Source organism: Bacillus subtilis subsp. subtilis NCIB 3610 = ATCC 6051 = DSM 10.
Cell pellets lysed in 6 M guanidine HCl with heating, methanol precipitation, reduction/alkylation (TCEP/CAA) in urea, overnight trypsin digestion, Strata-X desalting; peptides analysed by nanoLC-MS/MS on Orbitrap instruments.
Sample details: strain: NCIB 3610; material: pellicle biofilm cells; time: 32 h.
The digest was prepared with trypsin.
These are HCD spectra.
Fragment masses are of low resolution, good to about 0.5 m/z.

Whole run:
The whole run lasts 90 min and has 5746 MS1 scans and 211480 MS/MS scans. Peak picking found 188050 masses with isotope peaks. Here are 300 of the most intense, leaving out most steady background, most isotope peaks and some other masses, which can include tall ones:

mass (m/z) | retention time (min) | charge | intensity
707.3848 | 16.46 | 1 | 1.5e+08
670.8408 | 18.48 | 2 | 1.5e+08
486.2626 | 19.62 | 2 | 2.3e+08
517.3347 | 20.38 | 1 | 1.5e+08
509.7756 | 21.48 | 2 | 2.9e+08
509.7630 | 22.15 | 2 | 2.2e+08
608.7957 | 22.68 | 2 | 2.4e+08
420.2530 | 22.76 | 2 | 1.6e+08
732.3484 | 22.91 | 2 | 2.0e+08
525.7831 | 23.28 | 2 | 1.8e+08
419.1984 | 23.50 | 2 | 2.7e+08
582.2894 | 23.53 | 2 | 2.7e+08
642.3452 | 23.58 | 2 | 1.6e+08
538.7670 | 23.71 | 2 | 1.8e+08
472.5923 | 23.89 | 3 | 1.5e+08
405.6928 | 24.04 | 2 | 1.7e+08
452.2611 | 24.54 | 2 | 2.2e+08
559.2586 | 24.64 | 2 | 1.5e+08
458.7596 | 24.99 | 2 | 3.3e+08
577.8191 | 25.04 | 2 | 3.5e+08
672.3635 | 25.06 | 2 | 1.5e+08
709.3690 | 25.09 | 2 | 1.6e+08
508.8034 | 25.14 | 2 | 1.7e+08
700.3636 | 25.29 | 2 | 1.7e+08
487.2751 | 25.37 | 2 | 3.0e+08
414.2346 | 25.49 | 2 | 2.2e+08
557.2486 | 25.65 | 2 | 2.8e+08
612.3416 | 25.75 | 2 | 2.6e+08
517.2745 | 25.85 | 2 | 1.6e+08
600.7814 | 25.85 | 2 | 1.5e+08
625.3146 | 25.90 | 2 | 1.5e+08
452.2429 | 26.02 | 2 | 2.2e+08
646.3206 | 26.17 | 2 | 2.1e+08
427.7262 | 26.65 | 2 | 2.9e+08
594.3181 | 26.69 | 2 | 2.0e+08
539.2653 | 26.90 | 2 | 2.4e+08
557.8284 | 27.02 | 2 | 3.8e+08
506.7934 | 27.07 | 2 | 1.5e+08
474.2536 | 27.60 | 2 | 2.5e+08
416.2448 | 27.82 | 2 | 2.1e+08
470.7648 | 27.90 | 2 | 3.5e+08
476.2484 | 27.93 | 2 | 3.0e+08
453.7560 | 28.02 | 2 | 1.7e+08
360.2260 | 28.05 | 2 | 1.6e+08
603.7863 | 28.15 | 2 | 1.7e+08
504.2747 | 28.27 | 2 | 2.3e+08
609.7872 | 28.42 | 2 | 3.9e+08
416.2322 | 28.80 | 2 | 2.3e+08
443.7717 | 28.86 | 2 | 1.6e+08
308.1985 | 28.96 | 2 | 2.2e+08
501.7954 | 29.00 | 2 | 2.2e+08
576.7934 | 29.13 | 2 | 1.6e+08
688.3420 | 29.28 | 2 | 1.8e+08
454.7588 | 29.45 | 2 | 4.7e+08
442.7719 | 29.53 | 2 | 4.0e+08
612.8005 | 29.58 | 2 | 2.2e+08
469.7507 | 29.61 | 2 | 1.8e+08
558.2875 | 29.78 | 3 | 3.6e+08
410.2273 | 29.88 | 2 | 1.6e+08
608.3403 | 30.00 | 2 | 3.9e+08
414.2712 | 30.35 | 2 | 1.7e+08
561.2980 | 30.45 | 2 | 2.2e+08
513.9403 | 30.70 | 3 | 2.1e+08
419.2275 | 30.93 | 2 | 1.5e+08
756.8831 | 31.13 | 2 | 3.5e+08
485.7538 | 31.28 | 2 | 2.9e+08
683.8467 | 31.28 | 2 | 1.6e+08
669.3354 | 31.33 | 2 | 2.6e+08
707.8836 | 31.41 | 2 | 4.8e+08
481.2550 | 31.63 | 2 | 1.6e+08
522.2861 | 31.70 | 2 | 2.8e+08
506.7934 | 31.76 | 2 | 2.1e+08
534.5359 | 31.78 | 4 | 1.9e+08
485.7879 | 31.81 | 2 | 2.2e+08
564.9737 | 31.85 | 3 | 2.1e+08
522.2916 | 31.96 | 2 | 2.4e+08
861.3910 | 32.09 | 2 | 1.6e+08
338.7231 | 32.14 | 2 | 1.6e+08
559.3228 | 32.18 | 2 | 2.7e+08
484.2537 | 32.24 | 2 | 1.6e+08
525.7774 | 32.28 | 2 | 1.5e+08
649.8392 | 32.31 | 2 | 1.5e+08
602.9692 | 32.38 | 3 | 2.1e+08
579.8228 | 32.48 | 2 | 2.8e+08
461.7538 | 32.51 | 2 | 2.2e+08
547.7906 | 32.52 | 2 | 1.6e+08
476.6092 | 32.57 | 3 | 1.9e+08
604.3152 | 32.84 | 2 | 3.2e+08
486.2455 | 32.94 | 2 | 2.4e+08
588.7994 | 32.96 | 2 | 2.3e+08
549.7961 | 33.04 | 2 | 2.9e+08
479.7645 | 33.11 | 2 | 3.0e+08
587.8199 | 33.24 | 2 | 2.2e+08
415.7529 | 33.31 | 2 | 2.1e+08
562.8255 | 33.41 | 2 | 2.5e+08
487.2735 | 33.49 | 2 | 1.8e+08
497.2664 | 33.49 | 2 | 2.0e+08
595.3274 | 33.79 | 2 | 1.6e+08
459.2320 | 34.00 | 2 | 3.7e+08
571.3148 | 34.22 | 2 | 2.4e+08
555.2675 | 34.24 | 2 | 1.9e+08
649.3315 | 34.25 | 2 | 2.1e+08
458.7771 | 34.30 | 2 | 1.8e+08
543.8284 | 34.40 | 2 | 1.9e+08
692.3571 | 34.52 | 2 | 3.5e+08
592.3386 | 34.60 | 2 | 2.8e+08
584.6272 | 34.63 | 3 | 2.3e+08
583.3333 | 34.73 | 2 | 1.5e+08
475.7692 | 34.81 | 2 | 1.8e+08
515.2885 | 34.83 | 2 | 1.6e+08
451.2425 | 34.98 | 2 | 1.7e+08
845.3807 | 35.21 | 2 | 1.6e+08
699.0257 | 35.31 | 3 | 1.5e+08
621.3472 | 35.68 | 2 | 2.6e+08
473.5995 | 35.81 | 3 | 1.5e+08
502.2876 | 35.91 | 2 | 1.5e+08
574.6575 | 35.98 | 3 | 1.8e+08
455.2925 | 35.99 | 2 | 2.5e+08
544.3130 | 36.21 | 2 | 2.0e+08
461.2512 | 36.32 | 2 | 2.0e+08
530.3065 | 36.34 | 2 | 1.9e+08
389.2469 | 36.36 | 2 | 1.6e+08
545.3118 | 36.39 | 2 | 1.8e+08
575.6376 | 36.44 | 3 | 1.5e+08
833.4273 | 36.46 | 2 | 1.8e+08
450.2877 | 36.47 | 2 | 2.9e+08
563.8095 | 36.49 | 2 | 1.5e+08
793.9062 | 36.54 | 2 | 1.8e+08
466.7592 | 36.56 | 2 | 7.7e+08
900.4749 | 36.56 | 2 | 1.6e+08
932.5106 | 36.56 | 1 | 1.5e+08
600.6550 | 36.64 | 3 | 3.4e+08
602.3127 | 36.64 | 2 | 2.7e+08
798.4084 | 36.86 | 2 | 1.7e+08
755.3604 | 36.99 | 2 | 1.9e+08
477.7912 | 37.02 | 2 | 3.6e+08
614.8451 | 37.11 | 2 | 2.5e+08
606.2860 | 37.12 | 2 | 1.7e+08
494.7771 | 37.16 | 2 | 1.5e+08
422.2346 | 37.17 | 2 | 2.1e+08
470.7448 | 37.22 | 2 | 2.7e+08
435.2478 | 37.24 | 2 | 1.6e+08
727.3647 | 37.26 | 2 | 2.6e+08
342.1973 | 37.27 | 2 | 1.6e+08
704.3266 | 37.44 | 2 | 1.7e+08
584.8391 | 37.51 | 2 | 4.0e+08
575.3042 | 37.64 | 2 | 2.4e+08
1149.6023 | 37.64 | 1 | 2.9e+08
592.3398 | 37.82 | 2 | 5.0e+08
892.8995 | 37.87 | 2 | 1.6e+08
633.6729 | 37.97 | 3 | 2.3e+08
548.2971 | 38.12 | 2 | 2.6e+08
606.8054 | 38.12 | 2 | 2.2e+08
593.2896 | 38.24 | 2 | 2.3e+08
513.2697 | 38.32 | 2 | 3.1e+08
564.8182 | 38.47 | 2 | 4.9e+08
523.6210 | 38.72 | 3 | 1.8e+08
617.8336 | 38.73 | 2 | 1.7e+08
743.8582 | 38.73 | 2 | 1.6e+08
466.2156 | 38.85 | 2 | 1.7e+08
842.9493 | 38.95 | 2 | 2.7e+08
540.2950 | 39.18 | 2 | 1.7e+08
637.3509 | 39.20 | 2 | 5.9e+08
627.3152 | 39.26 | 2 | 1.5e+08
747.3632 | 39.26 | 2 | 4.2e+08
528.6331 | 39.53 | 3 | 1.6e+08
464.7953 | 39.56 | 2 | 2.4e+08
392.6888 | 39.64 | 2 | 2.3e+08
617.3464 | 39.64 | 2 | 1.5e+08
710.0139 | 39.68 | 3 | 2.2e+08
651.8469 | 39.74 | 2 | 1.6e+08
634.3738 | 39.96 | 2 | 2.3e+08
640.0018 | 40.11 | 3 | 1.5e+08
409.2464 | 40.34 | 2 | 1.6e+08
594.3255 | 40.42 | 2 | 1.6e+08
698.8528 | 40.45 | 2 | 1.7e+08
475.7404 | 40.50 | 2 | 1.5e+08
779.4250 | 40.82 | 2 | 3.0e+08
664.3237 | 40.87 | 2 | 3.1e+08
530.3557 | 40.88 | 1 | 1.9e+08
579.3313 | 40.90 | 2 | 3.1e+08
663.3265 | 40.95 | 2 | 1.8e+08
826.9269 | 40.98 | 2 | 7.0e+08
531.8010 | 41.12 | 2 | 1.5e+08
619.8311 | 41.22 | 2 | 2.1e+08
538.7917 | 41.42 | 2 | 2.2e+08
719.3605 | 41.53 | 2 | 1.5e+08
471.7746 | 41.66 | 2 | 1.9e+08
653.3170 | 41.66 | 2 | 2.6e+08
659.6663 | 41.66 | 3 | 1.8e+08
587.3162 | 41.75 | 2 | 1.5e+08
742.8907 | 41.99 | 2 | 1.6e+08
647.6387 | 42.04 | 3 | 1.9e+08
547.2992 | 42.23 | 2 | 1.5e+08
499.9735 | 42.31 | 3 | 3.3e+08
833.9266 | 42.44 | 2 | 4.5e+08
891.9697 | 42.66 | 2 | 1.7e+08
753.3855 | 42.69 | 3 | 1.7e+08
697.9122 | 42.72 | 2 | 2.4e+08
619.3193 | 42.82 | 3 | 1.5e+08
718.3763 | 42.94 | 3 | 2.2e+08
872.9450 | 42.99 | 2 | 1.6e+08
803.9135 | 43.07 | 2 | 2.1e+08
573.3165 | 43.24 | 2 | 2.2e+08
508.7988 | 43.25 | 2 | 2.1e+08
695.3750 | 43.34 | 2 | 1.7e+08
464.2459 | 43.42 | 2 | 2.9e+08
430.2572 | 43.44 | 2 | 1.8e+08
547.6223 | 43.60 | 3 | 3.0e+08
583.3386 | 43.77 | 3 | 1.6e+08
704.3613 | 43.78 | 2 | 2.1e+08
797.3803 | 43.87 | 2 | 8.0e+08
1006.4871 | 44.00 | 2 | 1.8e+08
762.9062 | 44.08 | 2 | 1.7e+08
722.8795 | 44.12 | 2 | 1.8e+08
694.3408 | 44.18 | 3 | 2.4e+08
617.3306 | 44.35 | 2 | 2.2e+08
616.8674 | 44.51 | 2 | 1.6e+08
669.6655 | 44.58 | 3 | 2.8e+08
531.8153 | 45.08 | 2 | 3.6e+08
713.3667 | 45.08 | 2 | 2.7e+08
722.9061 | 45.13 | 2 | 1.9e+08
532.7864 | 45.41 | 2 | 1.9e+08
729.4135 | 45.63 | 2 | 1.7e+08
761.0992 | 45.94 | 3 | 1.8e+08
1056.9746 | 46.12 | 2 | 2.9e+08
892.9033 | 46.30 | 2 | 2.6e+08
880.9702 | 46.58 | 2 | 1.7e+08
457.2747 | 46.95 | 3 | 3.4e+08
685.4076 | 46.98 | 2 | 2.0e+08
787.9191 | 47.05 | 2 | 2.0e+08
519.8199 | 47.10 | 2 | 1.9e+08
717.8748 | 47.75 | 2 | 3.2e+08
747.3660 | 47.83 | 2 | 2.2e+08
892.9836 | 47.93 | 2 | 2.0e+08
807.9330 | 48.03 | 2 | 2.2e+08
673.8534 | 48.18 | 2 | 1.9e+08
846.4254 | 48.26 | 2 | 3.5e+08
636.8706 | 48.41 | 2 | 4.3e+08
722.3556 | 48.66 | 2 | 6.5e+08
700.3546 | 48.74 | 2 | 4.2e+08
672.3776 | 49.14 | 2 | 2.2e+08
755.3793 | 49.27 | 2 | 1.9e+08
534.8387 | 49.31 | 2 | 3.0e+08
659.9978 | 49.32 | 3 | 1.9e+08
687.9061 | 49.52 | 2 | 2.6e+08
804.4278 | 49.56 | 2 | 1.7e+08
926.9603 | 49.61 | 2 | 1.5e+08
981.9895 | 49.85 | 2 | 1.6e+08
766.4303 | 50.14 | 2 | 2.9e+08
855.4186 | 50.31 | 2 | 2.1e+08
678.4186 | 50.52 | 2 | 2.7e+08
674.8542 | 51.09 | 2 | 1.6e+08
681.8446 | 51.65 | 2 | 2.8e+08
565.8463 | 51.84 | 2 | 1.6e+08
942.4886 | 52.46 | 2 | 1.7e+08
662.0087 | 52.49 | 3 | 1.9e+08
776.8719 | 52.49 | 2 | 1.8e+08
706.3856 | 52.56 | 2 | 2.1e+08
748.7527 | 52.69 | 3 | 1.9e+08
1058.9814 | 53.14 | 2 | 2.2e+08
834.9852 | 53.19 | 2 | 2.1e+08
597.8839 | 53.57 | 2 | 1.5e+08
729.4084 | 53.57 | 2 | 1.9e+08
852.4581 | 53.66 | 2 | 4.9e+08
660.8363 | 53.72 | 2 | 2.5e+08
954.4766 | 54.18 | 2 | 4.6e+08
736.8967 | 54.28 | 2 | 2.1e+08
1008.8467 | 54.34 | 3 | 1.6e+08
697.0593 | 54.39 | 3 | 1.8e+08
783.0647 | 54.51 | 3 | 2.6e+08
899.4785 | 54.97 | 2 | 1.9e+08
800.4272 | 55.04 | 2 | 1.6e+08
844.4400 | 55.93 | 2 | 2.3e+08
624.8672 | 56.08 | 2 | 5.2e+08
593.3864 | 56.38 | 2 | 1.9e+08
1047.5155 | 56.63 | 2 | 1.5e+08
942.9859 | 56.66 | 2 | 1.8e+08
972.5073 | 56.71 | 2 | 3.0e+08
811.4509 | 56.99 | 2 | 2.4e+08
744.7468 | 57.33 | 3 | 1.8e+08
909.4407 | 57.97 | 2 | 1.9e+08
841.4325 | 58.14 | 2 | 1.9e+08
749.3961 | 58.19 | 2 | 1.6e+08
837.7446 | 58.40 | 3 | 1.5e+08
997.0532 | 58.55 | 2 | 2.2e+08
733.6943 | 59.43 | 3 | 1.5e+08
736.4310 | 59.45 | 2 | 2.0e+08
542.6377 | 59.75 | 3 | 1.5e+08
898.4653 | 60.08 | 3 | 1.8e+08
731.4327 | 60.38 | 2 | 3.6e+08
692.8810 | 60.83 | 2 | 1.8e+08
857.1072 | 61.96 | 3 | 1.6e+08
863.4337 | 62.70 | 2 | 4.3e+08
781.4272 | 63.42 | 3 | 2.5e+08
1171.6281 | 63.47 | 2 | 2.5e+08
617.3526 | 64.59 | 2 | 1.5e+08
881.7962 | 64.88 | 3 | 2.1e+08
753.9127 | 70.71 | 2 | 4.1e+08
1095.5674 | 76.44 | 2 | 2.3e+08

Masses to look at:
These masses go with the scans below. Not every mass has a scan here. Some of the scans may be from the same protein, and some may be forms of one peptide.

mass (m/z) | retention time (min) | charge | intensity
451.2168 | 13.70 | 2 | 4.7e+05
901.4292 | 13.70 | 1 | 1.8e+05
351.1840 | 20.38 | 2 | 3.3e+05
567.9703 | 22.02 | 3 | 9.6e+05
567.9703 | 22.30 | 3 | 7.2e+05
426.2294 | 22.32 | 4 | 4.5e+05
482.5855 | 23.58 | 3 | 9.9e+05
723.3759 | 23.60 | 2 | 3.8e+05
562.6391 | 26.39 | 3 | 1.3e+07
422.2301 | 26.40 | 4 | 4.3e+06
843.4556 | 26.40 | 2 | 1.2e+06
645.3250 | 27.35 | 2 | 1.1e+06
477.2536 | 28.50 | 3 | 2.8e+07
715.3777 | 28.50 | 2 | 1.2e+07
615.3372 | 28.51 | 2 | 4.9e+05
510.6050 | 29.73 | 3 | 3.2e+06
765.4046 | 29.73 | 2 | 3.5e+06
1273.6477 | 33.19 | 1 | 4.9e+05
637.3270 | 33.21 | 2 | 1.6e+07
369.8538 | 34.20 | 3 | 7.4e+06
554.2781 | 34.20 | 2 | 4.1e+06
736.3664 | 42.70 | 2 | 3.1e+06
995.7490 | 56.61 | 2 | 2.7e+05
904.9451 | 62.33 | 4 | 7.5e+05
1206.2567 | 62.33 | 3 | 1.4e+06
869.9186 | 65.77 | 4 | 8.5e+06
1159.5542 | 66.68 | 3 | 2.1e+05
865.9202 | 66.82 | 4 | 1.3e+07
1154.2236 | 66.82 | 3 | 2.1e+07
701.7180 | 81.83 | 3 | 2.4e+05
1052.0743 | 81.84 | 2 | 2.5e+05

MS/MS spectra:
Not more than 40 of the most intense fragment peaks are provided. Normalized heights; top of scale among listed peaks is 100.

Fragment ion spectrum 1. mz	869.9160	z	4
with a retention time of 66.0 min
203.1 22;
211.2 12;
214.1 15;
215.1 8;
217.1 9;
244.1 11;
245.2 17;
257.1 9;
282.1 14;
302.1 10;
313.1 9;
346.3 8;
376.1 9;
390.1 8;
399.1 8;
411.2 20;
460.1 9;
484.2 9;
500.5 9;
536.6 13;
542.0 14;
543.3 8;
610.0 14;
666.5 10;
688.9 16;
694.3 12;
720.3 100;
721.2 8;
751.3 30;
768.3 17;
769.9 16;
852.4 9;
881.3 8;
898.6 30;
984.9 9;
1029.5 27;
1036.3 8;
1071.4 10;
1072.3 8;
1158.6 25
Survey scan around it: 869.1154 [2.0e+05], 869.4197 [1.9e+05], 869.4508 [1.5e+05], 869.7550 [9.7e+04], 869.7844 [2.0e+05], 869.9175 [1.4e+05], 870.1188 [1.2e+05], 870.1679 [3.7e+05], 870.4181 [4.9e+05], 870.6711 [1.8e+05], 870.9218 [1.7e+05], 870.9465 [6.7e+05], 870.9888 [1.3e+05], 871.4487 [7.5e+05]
Peak labels: 768.3: y8; 881.3: y9; 244.1: b3; 1071.4: b12; 666.5: b14^2+; 751.3: y8-NH3; 610.0: y6 or b13^2+; 1072.3: b12 13C
Potential peptides:
#1 VGSAEETAALAAFLASEEASYITGQQISADGGSM(ox)K 60%
#2 something unlisted 40%

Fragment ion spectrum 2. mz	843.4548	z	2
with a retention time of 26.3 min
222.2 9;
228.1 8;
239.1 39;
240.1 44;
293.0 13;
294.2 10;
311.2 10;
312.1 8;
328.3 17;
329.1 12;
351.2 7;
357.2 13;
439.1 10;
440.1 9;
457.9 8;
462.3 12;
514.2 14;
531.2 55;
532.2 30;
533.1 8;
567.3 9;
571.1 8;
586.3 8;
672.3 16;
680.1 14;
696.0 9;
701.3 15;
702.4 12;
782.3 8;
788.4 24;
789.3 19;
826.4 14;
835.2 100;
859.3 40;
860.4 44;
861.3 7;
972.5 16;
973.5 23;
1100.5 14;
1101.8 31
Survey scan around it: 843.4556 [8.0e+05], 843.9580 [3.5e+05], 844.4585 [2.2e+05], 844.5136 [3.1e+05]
Peak labels: 531.2: y4; 701.3: y6; 788.4: y7; 859.3: y8; 972.5: y9; 1100.5: y10; 680.1: y12^2+; 328.3: b3; 586.3: b5; 514.2: y4-NH3; 239.1: b2-H2O; 240.1: b2-NH3; 311.2: b3-NH3; 439.1: b4-H2O; 835.2: p-NH3^2+
Potential peptides:
#1 QKAEEQIASGIPMKR 99%

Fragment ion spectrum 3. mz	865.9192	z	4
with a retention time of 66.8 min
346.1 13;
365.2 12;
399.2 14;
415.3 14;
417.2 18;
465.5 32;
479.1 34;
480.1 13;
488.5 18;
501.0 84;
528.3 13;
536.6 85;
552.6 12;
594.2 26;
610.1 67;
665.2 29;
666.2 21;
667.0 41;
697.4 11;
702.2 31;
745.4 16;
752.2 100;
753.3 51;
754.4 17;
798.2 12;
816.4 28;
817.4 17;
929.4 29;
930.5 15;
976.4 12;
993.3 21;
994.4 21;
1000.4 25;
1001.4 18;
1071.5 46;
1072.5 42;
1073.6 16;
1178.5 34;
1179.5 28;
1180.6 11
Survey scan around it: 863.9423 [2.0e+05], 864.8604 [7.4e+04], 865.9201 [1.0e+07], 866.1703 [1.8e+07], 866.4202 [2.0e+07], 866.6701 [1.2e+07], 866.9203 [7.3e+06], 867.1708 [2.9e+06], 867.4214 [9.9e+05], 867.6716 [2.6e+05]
Peak labels: 365.2: y3; 479.1: y5; 594.2: y6; 665.2: y7; 752.2: y8; 993.3: y10; 1178.5: y12; 816.4: b9; 929.4: b10; 1000.4: b11; 1071.5: b12; 976.4: y10-NH3; 798.2: b9-H2O; 745.4: b16^2+ or b8; 480.1: y5 13C; 753.3: y8 13C; 817.4: b9 13C; 930.5: b10 13C; 1001.4: b11 13C; 1179.5: y12 13C
Potential peptides:
#1 VGSAEETAALAAFLASEEASYITGQQISADGGSMK 90%

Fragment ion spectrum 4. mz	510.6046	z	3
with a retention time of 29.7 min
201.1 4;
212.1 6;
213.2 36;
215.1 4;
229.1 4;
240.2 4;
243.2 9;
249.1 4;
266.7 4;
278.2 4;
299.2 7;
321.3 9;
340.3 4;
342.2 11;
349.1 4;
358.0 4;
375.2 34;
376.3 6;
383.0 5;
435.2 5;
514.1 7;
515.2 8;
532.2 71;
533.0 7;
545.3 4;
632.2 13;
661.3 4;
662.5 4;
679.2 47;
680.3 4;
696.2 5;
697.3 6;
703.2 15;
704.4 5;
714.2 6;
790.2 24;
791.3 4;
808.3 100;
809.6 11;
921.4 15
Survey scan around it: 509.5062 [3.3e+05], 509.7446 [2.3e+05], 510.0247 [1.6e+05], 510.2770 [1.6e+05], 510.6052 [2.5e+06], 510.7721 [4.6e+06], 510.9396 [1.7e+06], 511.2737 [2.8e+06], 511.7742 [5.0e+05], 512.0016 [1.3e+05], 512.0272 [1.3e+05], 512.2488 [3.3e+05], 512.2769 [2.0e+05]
Against scan 2, the neutral mass is about 156.10 Da lighter. Shifted by that mass: that scan's y4 to 375.2 (y3 here), y6 to 545.3 (y5 here), y7 to 632.2 (y6 here), y8 to 703.2 (y7 here).
Peak labels: 278.2: y2; 375.2: y3; 545.3: y5; 632.2: y6; 703.2: y7; 714.2: b6; 696.2: b6-H2O; 697.3: b6-NH3; 376.3: y3 13C; 704.4: y7 13C
Potential peptides:
#1 QKAEEQIASGIPMK 99%

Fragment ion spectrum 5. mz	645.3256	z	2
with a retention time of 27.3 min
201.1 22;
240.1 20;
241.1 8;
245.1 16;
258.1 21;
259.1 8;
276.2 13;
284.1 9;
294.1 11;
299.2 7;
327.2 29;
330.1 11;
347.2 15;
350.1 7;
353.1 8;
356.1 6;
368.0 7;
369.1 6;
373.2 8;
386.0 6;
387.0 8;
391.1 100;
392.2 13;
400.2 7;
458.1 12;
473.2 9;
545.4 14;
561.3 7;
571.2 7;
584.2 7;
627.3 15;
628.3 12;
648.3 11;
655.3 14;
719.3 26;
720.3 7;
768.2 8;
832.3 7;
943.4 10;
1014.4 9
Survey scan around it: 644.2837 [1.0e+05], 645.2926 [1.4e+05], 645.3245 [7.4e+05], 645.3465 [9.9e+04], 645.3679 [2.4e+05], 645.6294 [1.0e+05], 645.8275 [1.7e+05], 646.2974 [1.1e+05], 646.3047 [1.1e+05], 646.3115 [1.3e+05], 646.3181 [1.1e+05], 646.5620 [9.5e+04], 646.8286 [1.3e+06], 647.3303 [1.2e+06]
Peak labels: 294.1: y2; 391.1: y3; 561.3: y5; 648.3: y6; 719.3: y7; 832.3: y8; 545.4: y10^2+; 201.1: b2; 330.1: b3; 458.1: b4; 571.2: b5; 276.2: y2-H2O; 373.2: y3-H2O; 943.4: y9-NH3; 768.2: b8-H2O; 392.2: y3 13C; 720.3: y7 13C
Potential peptides:
#1 AEEQIASGIPM(ox)K 99%

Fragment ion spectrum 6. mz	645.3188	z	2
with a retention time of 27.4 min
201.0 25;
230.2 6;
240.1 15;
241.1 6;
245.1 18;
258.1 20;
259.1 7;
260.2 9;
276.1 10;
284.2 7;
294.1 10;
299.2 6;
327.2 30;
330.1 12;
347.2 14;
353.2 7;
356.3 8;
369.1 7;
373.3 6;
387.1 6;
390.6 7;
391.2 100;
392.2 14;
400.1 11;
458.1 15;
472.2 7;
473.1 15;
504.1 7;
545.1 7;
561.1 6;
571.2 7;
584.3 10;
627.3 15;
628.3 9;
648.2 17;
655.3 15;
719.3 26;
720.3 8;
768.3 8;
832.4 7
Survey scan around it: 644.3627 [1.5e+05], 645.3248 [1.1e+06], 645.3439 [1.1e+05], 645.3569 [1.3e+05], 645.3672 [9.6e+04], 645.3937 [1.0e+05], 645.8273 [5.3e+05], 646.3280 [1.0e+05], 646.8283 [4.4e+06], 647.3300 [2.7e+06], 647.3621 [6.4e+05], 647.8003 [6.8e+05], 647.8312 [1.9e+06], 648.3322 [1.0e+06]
Same precursor as scan 5 and at about the same time. Shared peaks include that scan's b5, y2, y3, y5, y6, y7, y8 and y10^2+.
Peak labels: 294.1: y2; 391.2: y3; 504.1: y4; 561.1: y5; 648.2: y6; 719.3: y7; 832.4: y8; 545.1: y10^2+; 201.0: b2; 330.1: b3; 458.1: b4; 571.2: b5; 276.1: y2-H2O; 768.3: b8-H2O; 392.2: y3 13C; 720.3: y7 13C
Potential peptides:
#1 AEEQIASGIPM(ox)K 90%

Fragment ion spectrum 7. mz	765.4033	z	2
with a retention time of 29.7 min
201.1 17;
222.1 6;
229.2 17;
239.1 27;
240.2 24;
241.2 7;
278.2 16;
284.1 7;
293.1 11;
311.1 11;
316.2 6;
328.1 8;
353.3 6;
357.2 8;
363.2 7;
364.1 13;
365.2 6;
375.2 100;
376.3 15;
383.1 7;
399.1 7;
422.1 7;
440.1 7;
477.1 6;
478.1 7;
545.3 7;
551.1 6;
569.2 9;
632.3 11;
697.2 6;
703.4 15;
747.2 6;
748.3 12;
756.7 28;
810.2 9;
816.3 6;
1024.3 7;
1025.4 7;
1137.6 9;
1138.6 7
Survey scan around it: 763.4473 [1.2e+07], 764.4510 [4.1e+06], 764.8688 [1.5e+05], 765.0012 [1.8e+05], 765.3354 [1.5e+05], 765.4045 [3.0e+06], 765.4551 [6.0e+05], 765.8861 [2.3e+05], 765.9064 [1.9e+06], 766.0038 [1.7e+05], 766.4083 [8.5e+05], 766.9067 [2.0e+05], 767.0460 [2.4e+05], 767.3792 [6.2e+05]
Same neutral mass as scan 4, in a different charge state and at about the same time. Recurring here: scan 4's y2, y3, y5, y6 and y7.
Peak labels: 278.2: y2; 375.2: y3; 545.3: y5; 632.3: y6; 703.4: y7; 328.1: b3; 357.2: y3-H2O; 239.1: b2-H2O; 311.1: b3-NH3; 440.1: b4-NH3; 569.2: b5-NH3; 697.2: b6-NH3; 1137.6: b11-H2O; 229.2: a2; 756.7: p-H2O^2+; 376.3: y3 13C
Potential peptides:
#1 QKAEEQIASGIPMK 99%

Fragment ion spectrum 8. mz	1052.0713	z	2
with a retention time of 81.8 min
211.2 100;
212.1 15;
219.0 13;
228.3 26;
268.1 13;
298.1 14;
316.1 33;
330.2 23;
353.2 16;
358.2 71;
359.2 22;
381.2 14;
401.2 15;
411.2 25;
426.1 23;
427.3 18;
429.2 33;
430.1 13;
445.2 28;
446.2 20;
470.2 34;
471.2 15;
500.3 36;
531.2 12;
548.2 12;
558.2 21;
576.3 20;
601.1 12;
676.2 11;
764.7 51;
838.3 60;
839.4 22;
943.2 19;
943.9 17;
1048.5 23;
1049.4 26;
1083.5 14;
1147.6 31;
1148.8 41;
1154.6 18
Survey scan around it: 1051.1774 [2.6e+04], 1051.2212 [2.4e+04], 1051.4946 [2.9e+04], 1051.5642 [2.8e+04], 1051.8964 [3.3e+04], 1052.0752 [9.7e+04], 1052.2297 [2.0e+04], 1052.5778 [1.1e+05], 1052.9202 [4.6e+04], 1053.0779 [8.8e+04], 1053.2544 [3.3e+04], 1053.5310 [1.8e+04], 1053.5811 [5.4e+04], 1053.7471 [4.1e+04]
Peak labels: 446.2: y4; 676.2: y6; 1048.5: y9; 1147.6: y10; 764.7: y14^2+; 838.3: y15^2+; 943.2: y17^2+; 219.0: b2; 316.1: b3; 429.2: b4; 576.3: b5; 298.1: b3-H2O; 411.2: b4-H2O; 401.2: a4; 548.2: a5; 558.2: b5-H2O or y5-NH3; 430.1: b4 13C
Potential peptides:
#1 SMPLFPIGIVMQLTELSAR 90%

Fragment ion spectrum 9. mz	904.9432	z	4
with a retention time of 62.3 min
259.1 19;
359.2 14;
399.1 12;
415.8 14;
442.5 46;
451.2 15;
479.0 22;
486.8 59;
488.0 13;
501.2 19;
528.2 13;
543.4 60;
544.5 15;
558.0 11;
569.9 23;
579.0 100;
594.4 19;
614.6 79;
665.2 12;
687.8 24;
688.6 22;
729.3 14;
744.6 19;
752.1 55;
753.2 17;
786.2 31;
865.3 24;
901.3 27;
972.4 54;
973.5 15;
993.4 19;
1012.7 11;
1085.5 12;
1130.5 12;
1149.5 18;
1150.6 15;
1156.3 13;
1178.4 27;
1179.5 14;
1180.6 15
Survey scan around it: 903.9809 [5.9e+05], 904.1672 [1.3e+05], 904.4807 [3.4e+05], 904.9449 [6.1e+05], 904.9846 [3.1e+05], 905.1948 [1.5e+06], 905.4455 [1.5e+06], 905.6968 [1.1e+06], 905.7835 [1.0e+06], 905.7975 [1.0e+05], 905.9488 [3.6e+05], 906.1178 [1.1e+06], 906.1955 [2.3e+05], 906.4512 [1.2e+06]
Against scan 3, the neutral mass is about 156.10 Da heavier. Shared peaks include that scan's y5, y7, y8, y10 and y12. Shifted by that mass: that scan's b9 to 972.4 (b10 here), b10 to 1085.5 (b11 here), b11 to 1156.3 (b12 here).
Peak labels: 479.0: y5; 665.2: y7; 752.1: y8; 865.3: y9; 993.4: y10; 1178.4: y12; 729.3: b7; 415.8: b8^2+; 901.3: b9; 451.2: b9^2+; 972.4: b10; 486.8: b10^2+; 1085.5: b11; 543.4: b11^2+; 1156.3: b12; 579.0: b12^2+; 614.6: b13^2+; 687.8: b14^2+; 744.6: b15^2+; 753.2: y8 13C; 973.5: b10 13C; 1179.5: y12 13C
Potential peptides:
#1 RVGSAEETAALAAFLASEEASYITGQQISADGGSMK 90%

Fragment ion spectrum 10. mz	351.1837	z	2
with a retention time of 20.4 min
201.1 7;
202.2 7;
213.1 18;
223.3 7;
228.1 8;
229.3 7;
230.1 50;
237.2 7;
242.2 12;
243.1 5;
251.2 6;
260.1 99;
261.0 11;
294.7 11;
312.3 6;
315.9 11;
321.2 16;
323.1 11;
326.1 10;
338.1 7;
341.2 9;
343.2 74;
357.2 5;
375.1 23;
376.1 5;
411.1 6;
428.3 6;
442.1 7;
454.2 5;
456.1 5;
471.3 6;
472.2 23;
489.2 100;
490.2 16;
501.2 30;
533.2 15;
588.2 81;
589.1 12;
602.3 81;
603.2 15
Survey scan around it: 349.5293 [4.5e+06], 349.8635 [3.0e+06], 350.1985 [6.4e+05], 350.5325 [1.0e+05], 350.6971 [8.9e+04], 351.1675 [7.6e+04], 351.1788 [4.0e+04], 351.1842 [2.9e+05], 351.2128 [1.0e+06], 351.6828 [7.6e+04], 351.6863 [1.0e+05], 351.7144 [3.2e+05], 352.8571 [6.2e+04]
Peak labels: none made
Potential peptides: not identified

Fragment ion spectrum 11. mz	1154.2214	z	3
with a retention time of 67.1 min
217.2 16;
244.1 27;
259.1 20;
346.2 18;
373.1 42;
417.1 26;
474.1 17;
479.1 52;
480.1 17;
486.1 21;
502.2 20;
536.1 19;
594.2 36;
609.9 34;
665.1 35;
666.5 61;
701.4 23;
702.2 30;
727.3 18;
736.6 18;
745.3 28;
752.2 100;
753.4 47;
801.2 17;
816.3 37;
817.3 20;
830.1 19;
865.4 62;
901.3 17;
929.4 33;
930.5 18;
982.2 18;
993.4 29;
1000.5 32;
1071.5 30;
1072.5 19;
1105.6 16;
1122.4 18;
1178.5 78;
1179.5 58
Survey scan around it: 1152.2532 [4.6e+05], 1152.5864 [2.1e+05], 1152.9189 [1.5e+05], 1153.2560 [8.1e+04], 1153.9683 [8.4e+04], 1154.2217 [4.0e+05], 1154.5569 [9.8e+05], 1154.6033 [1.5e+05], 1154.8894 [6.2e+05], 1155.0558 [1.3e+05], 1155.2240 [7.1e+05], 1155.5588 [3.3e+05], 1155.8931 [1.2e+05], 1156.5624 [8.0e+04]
The same neutral mass as scan 3, in a different charge state and at about the same time. The peaks in common include scan 3's b11, b12, y5, y6, y7, y8, y10 and y12.
Peak labels: 479.1: y5; 594.2: y6; 665.1: y7; 752.2: y8; 865.4: y9; 993.4: y10; 1178.5: y12; 1122.4: y22^2+; 244.1: b3; 745.3: b8; 373.1: b8^2+; 816.3: b9; 929.4: b10; 1000.5: b11; 1071.5: b12; 609.9: b13^2+; 666.5: b14^2+; 727.3: b8-H2O; 480.1: y5 13C; 753.4: y8 13C; 817.3: b9 13C; 930.5: b10 13C; 1072.5: b12 13C; 1179.5: y12 13C
Potential peptides:
#1 VGSAEETAALAAFLASEEASYITGQQISADGGSMK 90%

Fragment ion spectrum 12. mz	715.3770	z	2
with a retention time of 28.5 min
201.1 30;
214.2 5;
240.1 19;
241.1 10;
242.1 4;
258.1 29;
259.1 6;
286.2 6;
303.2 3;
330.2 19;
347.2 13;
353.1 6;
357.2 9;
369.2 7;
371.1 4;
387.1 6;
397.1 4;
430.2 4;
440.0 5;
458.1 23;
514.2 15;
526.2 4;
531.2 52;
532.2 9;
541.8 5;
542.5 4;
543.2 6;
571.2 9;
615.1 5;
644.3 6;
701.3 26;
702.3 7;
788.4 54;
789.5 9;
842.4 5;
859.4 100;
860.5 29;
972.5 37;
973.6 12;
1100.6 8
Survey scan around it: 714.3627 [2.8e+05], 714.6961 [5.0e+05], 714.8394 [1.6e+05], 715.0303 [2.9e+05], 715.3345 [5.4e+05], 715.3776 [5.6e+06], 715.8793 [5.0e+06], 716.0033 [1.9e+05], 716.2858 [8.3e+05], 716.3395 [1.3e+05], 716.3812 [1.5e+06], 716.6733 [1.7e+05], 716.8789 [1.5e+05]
Against scan 2, this peptide measures about 256.16 Da lighter. The peaks in common include scan 2's y4, y6, y7, y8, y9 and y10. Shifted by that mass: scan 2's b5 to 330.2 (b3 here).
Peak labels: 303.2: y2; 531.2: y4; 644.3: y5; 701.3: y6; 788.4: y7; 859.4: y8; 972.5: y9; 1100.6: y10; 201.1: b2; 330.2: b3; 458.1: b4; 571.2: b5; 286.2: y2-NH3; 514.2: y4-NH3; 842.4: y8-NH3; 541.8: y10-H2O^2+; 440.0: b4-H2O; 543.2: a5; 532.2: y4 13C; 702.3: y6 13C; 789.5: y7 13C; 860.5: y8 13C; 973.6: y9 13C
Potential peptides:
#1 AEEQIASGIPMKR 99%

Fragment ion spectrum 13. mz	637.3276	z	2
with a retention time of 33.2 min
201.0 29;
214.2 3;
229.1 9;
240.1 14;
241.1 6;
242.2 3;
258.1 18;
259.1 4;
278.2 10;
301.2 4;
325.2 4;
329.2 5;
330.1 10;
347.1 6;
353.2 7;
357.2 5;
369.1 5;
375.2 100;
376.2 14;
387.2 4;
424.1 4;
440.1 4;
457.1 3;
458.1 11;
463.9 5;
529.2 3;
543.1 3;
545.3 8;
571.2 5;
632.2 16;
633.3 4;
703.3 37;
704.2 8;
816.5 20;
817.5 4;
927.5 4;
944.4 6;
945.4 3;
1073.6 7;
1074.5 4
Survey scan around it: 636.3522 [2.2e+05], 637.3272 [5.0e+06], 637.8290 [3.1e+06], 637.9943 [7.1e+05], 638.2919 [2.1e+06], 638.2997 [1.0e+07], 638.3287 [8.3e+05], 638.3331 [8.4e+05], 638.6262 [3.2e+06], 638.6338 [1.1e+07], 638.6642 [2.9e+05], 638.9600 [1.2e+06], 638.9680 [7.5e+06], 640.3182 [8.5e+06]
Compared with scan 6, the neutral mass is about 15.98 Da lighter. Shared peaks include scan 6's b2, b3, b4 and b5. Moved by the same mass: scan 6's y2 to 278.2, y3 to 375.2, y5 to 545.3, y6 to 632.2, y7 to 703.3.
Peak labels: 278.2: y2; 375.2: y3; 545.3: y5; 632.2: y6; 703.3: y7; 816.5: y8; 944.4: y9; 1073.6: y10; 201.0: b2; 330.1: b3; 458.1: b4; 571.2: b5; 357.2: y3-H2O; 927.5: y9-NH3; 440.1: b4-H2O; 543.1: a5; 376.2: y3 13C; 633.3: y6 13C; 704.2: y7 13C; 817.5: y8 13C; 945.4: y9 13C; 1074.5: y10 13C
Potential peptides:
#1 AEEQIASGIPMK 99%

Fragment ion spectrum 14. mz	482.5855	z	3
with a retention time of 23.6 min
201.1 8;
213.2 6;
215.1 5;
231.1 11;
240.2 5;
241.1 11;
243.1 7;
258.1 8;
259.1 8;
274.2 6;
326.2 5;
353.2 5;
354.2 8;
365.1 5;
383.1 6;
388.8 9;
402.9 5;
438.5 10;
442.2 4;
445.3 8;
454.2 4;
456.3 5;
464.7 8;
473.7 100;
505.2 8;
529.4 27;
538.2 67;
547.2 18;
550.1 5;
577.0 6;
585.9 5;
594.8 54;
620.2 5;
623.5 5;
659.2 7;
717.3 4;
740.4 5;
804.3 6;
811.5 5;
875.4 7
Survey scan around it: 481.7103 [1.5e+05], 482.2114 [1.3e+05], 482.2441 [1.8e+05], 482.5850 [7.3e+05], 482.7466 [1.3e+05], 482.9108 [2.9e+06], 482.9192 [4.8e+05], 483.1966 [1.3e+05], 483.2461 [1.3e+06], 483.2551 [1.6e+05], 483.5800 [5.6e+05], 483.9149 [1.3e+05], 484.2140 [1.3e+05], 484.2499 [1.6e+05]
Relative to scan 12, the neutral mass is about 16.00 Da heavier. Shared peaks include scan 12's b2. Shifted by that mass: that scan's y4 to 547.2, y6 to 717.3, y7 to 804.3, y8 to 875.4.
Peak labels: 547.2: y4; 274.2: y4^2+; 717.3: y6; 804.3: y7; 402.9: y7^2+; 875.4: y8; 438.5: y8^2+; 623.5: y11^2+; 201.1: b2; 365.1: b7^2+; 529.4: y4-H2O
Potential peptides:
#1 AEEQIASGIPM(ox)KR 90%

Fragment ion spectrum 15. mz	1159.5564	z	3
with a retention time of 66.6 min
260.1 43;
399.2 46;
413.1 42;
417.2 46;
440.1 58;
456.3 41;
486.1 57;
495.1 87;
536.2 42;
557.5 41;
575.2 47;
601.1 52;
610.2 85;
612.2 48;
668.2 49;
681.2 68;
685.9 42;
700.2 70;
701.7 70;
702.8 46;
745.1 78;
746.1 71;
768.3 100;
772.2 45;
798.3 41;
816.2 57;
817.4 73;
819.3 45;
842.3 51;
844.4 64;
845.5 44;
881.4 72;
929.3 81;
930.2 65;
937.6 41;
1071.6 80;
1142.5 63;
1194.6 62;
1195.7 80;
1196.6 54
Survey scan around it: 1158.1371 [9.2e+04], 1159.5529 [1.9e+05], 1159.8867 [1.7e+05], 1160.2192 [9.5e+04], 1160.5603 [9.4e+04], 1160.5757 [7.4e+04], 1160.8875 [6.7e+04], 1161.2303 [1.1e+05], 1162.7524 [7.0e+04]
Against scan 3, the neutral mass is about 16.00 Da heavier. The peaks in common include that scan's b9, b10 and b12. Moved by the same mass: scan 3's y5 to 495.1, y6 to 610.2, y7 to 681.2, y8 to 768.3, y12 to 1194.6.
Peak labels: 495.1: y5; 610.2: y6; 681.2: y7; 768.3: y8; 881.4: y9; 1194.6: y12; 816.2: b9; 929.3: b10; 1071.6: b12; 1142.5: b23^2+
Potential peptides:
#1 VGSAEETAALAAFLASEEASYITGQQISADGGSM(ox)K 90%

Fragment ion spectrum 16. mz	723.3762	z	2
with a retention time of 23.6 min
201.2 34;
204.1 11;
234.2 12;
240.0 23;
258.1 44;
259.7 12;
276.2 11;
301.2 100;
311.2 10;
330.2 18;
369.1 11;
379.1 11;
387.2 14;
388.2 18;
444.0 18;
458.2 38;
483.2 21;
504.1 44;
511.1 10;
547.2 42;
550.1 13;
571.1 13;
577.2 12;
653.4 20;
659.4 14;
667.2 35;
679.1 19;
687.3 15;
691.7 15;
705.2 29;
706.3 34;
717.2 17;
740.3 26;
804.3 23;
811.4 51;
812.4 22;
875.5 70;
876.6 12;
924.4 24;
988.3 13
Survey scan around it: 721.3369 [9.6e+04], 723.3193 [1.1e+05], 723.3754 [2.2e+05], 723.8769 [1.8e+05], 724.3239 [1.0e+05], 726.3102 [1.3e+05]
The same neutral mass as scan 14, in a different charge state and at about the same time. The peaks in common include that scan's b2, y4, y6, y7 and y8.
Peak labels: 547.2: y4; 717.2: y6; 804.3: y7; 875.5: y8; 988.3: y9; 201.2: b2; 330.2: b3; 458.2: b4; 571.1: b5; 876.6: y8 13C
Potential peptides:
#1 AEEQIASGIPM(ox)KR 99%

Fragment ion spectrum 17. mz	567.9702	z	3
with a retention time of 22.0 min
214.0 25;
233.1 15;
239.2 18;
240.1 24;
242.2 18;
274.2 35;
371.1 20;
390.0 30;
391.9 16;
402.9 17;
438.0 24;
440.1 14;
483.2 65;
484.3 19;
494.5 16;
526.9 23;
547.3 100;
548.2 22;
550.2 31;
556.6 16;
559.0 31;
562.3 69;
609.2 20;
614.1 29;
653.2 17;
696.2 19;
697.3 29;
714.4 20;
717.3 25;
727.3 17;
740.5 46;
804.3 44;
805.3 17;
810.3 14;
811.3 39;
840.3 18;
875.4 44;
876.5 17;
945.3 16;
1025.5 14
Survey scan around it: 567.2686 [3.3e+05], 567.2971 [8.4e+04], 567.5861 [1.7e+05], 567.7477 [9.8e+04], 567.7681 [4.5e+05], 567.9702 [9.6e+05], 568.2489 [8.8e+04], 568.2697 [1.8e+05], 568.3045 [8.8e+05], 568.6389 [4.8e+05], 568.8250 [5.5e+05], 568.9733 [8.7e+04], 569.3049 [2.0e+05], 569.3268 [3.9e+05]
Relative to scan 2, the neutral mass is about 15.99 Da heavier. Moved by the same mass: that scan's y4 to 547.3, y6 to 717.3, y7 to 804.3, y8 to 875.4.
Peak labels: 547.3: y4; 274.2: y4^2+; 717.3: y6; 804.3: y7; 402.9: y7^2+; 875.4: y8; 559.0: y10^2+; 714.4: b6; 239.2: b2-H2O; 240.1: b2-NH3; 440.1: b4-NH3; 697.3: b6-NH3; 562.3: p-H2O^3+; 548.2: y4 13C; 805.3: y7 13C; 876.5: y8 13C
Potential peptides:
#1 QKAEEQIASGIPM(ox)KR 90%

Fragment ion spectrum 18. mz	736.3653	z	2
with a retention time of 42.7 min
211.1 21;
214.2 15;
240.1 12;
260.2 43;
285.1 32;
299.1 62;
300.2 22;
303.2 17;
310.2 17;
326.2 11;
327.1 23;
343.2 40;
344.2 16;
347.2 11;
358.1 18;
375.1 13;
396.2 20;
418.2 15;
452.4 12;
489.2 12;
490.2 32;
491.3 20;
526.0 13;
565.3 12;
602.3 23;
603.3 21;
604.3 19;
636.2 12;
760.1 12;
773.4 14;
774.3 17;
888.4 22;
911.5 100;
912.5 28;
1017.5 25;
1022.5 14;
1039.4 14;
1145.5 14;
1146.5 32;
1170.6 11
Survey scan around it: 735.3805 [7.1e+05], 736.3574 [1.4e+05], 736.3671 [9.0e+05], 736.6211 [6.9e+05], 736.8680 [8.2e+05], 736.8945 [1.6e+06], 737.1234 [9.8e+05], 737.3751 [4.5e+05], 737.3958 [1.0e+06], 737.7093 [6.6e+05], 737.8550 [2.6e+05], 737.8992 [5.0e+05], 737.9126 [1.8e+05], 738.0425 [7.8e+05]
Peak labels: 343.2: y3; 490.2: y4; 773.4: y7; 1145.5: y10; 327.1: b2; 326.2: y3-NH3; 299.1: a2
Potential peptides:
#1 YYEENGLIFPAR 90%

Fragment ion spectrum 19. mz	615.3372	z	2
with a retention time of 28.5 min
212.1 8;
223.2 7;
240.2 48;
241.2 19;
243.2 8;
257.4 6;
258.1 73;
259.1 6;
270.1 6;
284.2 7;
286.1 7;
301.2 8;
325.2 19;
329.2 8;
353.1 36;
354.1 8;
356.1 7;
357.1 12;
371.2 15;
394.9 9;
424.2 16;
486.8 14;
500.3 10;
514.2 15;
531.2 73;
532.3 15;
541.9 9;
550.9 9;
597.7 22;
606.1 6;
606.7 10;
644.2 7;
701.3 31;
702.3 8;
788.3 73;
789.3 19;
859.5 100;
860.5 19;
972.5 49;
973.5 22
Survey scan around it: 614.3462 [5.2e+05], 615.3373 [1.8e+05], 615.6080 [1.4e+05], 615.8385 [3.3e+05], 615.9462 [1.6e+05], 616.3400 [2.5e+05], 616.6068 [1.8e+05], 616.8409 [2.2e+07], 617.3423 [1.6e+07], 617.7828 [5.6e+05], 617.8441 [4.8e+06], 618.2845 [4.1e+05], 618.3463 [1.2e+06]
Relative to scan 12, this peptide measures about 200.08 Da lighter. The two peak together, so the shorter may have broken off the longer in the ion source. Recurring here: that scan's y4, y5, y6, y7, y8 and y9. Moved by the same mass: that scan's b4 to 258.1 (b2 here), b5 to 371.2 (b3 here).
Peak labels: 531.2: y4; 644.2: y5; 701.3: y6; 788.3: y7; 394.9: y7^2+; 859.5: y8; 972.5: y9; 486.8: y9^2+; 550.9: y10^2+; 258.1: b2; 371.2: b3; 286.1: y2-NH3; 514.2: y4-NH3; 541.9: y10-H2O^2+; 240.2: b2-H2O; 353.1: b3-H2O; 424.2: b4-H2O; 606.1: p-H2O^2+; 532.3: y4 13C; 702.3: y6 13C; 789.3: y7 13C; 860.5: y8 13C; 973.5: y9 13C
Potential peptides:
#1 EQIASGIPMKR 99%

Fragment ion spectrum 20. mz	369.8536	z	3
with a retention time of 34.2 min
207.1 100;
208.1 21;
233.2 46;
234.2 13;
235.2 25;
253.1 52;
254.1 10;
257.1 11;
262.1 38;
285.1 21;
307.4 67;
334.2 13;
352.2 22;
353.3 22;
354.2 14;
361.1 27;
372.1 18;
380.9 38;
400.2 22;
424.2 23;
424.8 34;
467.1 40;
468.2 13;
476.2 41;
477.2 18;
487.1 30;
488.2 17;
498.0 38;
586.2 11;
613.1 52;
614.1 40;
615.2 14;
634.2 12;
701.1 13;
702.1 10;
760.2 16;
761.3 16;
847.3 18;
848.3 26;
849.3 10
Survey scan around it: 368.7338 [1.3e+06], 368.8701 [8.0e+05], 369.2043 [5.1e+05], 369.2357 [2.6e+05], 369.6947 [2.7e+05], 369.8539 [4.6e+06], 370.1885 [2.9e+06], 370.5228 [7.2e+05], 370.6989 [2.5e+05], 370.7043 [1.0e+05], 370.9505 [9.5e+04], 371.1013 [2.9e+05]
Peak labels: 262.1: y2; 361.1: y3; 476.2: y4; 613.1: y5; 307.4: y5^2+; 760.2: y6; 380.9: y6^2+; 847.3: y7; 498.0: y8^2+; 233.2: a2; 424.2: y7^2+ or b7^2+; 477.2: y4 13C
Potential peptides:
#1 LFSFHDVDK 99%

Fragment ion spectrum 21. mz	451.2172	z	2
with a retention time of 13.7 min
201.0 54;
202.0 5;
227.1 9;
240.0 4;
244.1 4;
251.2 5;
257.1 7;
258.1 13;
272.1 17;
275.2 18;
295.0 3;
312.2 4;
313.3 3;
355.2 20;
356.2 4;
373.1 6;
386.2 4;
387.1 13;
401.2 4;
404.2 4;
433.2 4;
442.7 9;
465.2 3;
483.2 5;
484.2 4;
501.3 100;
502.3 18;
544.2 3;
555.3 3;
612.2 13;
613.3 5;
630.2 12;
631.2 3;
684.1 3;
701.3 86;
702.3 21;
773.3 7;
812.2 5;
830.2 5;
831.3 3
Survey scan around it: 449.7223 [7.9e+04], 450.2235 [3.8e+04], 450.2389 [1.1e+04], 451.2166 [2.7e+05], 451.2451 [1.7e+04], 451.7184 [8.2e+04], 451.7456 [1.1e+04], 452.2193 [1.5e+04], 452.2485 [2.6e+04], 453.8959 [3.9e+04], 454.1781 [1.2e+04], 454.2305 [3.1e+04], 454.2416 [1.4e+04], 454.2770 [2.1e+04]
Peak labels: 275.2: y2; 404.2: y3; 501.3: y4; 251.2: y4^2+; 630.2: y5; 701.3: y6; 201.0: b2; 272.1: b3; 401.2: b4; 257.1: y2-H2O; 258.1: y2-NH3; 386.2: y3-H2O; 387.1: y3-NH3; 483.2: y4-H2O; 612.2: y5-H2O; 244.1: a3; 373.1: a4; 502.3: y4 13C; 631.2: y5 13C; 702.3: y6 13C
Potential peptides:
#1 AEAEPEQK 99%

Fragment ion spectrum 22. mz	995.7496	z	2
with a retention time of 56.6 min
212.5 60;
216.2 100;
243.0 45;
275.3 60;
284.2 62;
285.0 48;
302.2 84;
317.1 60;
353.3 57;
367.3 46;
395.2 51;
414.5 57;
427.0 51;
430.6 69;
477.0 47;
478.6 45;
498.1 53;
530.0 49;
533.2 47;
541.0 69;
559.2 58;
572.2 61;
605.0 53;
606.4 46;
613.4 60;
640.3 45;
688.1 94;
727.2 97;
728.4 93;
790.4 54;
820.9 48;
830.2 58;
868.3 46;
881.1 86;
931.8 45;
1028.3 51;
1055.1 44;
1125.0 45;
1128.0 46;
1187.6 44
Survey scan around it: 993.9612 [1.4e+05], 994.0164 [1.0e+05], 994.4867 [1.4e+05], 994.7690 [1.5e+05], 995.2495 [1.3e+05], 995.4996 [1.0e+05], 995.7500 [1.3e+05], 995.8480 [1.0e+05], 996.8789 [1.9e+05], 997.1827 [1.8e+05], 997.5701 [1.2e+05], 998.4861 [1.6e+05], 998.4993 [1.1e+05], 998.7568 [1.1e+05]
Peak labels: none made
Potential peptides: no reliable match

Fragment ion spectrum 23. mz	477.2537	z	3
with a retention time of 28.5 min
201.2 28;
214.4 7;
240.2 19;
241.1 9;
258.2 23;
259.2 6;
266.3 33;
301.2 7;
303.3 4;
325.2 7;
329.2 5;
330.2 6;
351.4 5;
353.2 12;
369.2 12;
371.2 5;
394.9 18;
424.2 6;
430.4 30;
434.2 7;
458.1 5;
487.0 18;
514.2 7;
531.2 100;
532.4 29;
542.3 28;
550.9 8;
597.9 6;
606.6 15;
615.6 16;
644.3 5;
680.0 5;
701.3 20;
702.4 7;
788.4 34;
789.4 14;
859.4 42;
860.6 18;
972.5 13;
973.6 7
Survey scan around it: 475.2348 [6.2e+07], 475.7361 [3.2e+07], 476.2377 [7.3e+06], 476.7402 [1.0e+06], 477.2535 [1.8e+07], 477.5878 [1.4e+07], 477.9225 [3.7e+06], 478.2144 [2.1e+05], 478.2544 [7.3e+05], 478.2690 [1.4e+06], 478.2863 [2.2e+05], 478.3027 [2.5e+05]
Same neutral mass as scan 12, at another charge and at about the same time. Recurring here: scan 12's b4, y2, y4, y5, y6, y7, y8 and y9.
Peak labels: 303.3: y2; 434.2: y3; 531.2: y4; 266.3: y4^2+; 644.3: y5; 701.3: y6; 351.4: y6^2+; 788.4: y7; 394.9: y7^2+; 859.4: y8; 430.4: y8^2+; 972.5: y9; 487.0: y9^2+; 550.9: y10^2+; 615.6: y11^2+; 680.0: y12^2+; 201.2: b2; 330.2: b3; 458.1: b4; 514.2: y4-NH3; 532.4: y4 13C; 702.4: y6 13C; 789.4: y7 13C; 860.6: y8 13C; 973.6: y9 13C
Potential peptides:
#1 AEEQIASGIPMKR 99%

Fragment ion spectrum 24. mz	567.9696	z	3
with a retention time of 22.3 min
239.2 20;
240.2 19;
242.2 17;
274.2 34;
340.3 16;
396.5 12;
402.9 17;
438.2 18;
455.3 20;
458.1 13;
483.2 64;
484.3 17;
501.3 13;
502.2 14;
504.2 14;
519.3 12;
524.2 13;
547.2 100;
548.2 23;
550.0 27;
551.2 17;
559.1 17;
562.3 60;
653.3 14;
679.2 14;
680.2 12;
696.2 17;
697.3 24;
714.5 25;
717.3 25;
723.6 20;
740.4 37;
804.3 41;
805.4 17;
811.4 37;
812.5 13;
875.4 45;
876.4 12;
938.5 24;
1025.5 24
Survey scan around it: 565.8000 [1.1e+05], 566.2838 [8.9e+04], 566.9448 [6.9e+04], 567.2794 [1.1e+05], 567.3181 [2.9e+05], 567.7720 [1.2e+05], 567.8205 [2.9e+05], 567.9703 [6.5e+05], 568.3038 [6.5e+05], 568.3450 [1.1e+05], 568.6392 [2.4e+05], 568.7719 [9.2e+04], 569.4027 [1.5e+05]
Same precursor as scan 17 and at about the same time. Recurring here: that scan's y4, y4^2+, y6, y7, y7^2+, y8 and y10^2+.
Peak labels: 547.2: y4; 274.2: y4^2+; 717.3: y6; 804.3: y7; 402.9: y7^2+; 875.4: y8; 438.2: y8^2+; 559.1: y10^2+; 723.6: y13^2+; 239.2: b2-H2O; 696.2: b6-H2O; 697.3: b6-NH3; 562.3: p-H2O^3+; 548.2: y4 13C; 805.4: y7 13C; 876.4: y8 13C
Potential peptides:
#1 QKAEEQIASGIPM(ox)KR 99%

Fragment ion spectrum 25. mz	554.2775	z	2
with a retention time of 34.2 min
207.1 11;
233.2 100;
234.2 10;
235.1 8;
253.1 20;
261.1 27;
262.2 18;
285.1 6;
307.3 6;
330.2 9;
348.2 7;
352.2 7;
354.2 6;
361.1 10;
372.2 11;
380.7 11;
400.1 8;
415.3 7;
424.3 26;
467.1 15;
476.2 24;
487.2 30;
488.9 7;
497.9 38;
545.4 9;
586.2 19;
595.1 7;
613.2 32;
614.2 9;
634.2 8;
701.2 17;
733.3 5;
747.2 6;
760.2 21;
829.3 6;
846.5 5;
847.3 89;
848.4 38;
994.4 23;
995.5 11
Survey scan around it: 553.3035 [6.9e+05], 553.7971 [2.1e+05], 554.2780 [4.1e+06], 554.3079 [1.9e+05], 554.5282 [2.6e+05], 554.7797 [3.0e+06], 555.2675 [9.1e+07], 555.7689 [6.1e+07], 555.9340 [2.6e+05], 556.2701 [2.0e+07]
Same neutral mass as scan 20, at another charge and at about the same time. Recurring here: that scan's y3, y4, y5, y5^2+, y6, y6^2+, y7 and y8^2+.
Peak labels: 361.1: y3; 476.2: y4; 613.2: y5; 307.3: y5^2+; 760.2: y6; 380.7: y6^2+; 847.3: y7; 424.3: y7^2+; 994.4: y8; 497.9: y8^2+; 261.1: b2; 348.2: b3; 747.2: b6; 846.5: b7; 595.1: y5-H2O; 829.3: y7-H2O; 330.2: b3-H2O; 233.2: a2; 545.4: p-H2O^2+; 848.4: y7 13C; 995.5: y8 13C
Potential peptides:
#1 LFSFHDVDK 99%

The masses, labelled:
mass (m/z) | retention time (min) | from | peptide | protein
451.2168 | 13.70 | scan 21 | AEAEPEQK | glnR
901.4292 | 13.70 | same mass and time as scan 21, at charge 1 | AEAEPEQK | glnR
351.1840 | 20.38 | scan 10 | not assigned | -
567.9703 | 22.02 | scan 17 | QKAEEQIASGIPM(ox)KR | bacG
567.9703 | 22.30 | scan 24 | QKAEEQIASGIPM(ox)KR | bacG
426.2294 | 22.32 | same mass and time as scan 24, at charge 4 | QKAEEQIASGIPM(ox)KR | bacG
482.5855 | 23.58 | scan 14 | AEEQIASGIPM(ox)KR | bacG
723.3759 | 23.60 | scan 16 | AEEQIASGIPM(ox)KR | bacG
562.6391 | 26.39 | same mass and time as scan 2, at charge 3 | QKAEEQIASGIPMKR | bacG
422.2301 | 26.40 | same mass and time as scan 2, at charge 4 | QKAEEQIASGIPMKR | bacG
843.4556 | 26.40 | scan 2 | QKAEEQIASGIPMKR | bacG
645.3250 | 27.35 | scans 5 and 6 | AEEQIASGIPM(ox)K | bacG
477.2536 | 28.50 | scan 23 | AEEQIASGIPMKR | bacG
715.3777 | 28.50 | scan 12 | AEEQIASGIPMKR | bacG
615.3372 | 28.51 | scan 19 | EQIASGIPMKR | bacG
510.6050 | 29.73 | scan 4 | QKAEEQIASGIPMK | bacG
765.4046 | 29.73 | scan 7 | QKAEEQIASGIPMK | bacG
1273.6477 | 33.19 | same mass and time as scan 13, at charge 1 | AEEQIASGIPMK | bacG
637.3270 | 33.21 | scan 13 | AEEQIASGIPMK | bacG
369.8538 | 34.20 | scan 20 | LFSFHDVDK | glnR
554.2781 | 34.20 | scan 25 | LFSFHDVDK | glnR
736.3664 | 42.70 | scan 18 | YYEENGLIFPAR | glnR
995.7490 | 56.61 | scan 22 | not assigned | -
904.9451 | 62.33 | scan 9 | RVGSAEETAALAAFLASEEASYITGQQISADGGSMK | bacG
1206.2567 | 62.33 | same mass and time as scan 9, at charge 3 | RVGSAEETAALAAFLASEEASYITGQQISADGGSMK | bacG
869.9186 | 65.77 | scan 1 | VGSAEETAALAAFLASEEASYITGQQISADGGSM(ox)K (uncertain) | bacG, if the peptide is right
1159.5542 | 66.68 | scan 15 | VGSAEETAALAAFLASEEASYITGQQISADGGSM(ox)K | bacG
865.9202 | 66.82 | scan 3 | VGSAEETAALAAFLASEEASYITGQQISADGGSMK | bacG
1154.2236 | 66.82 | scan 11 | VGSAEETAALAAFLASEEASYITGQQISADGGSMK | bacG
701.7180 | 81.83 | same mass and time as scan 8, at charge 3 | SMPLFPIGIVMQLTELSAR | glnR
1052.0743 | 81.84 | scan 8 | SMPLFPIGIVMQLTELSAR | glnR

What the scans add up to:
- Scans 2, 3, 4, 5, 6, 7, 9, 11, 12, 13, 14, 15, 16, 17, 19, 23 and 24: 7 peptides of NADPH-dependent reductase BacG (bacG, P39644). These scans cover residues 208-257 of its 259 residues. Scan 1 may belong here too.
- Scans 8, 18, 20, 21 and 25: 4 peptides of HTH-type transcriptional regulator GlnR (glnR, P37582). These scans cover residues 8-26, 30-41, 48-56 and 80-87 of its 135 residues.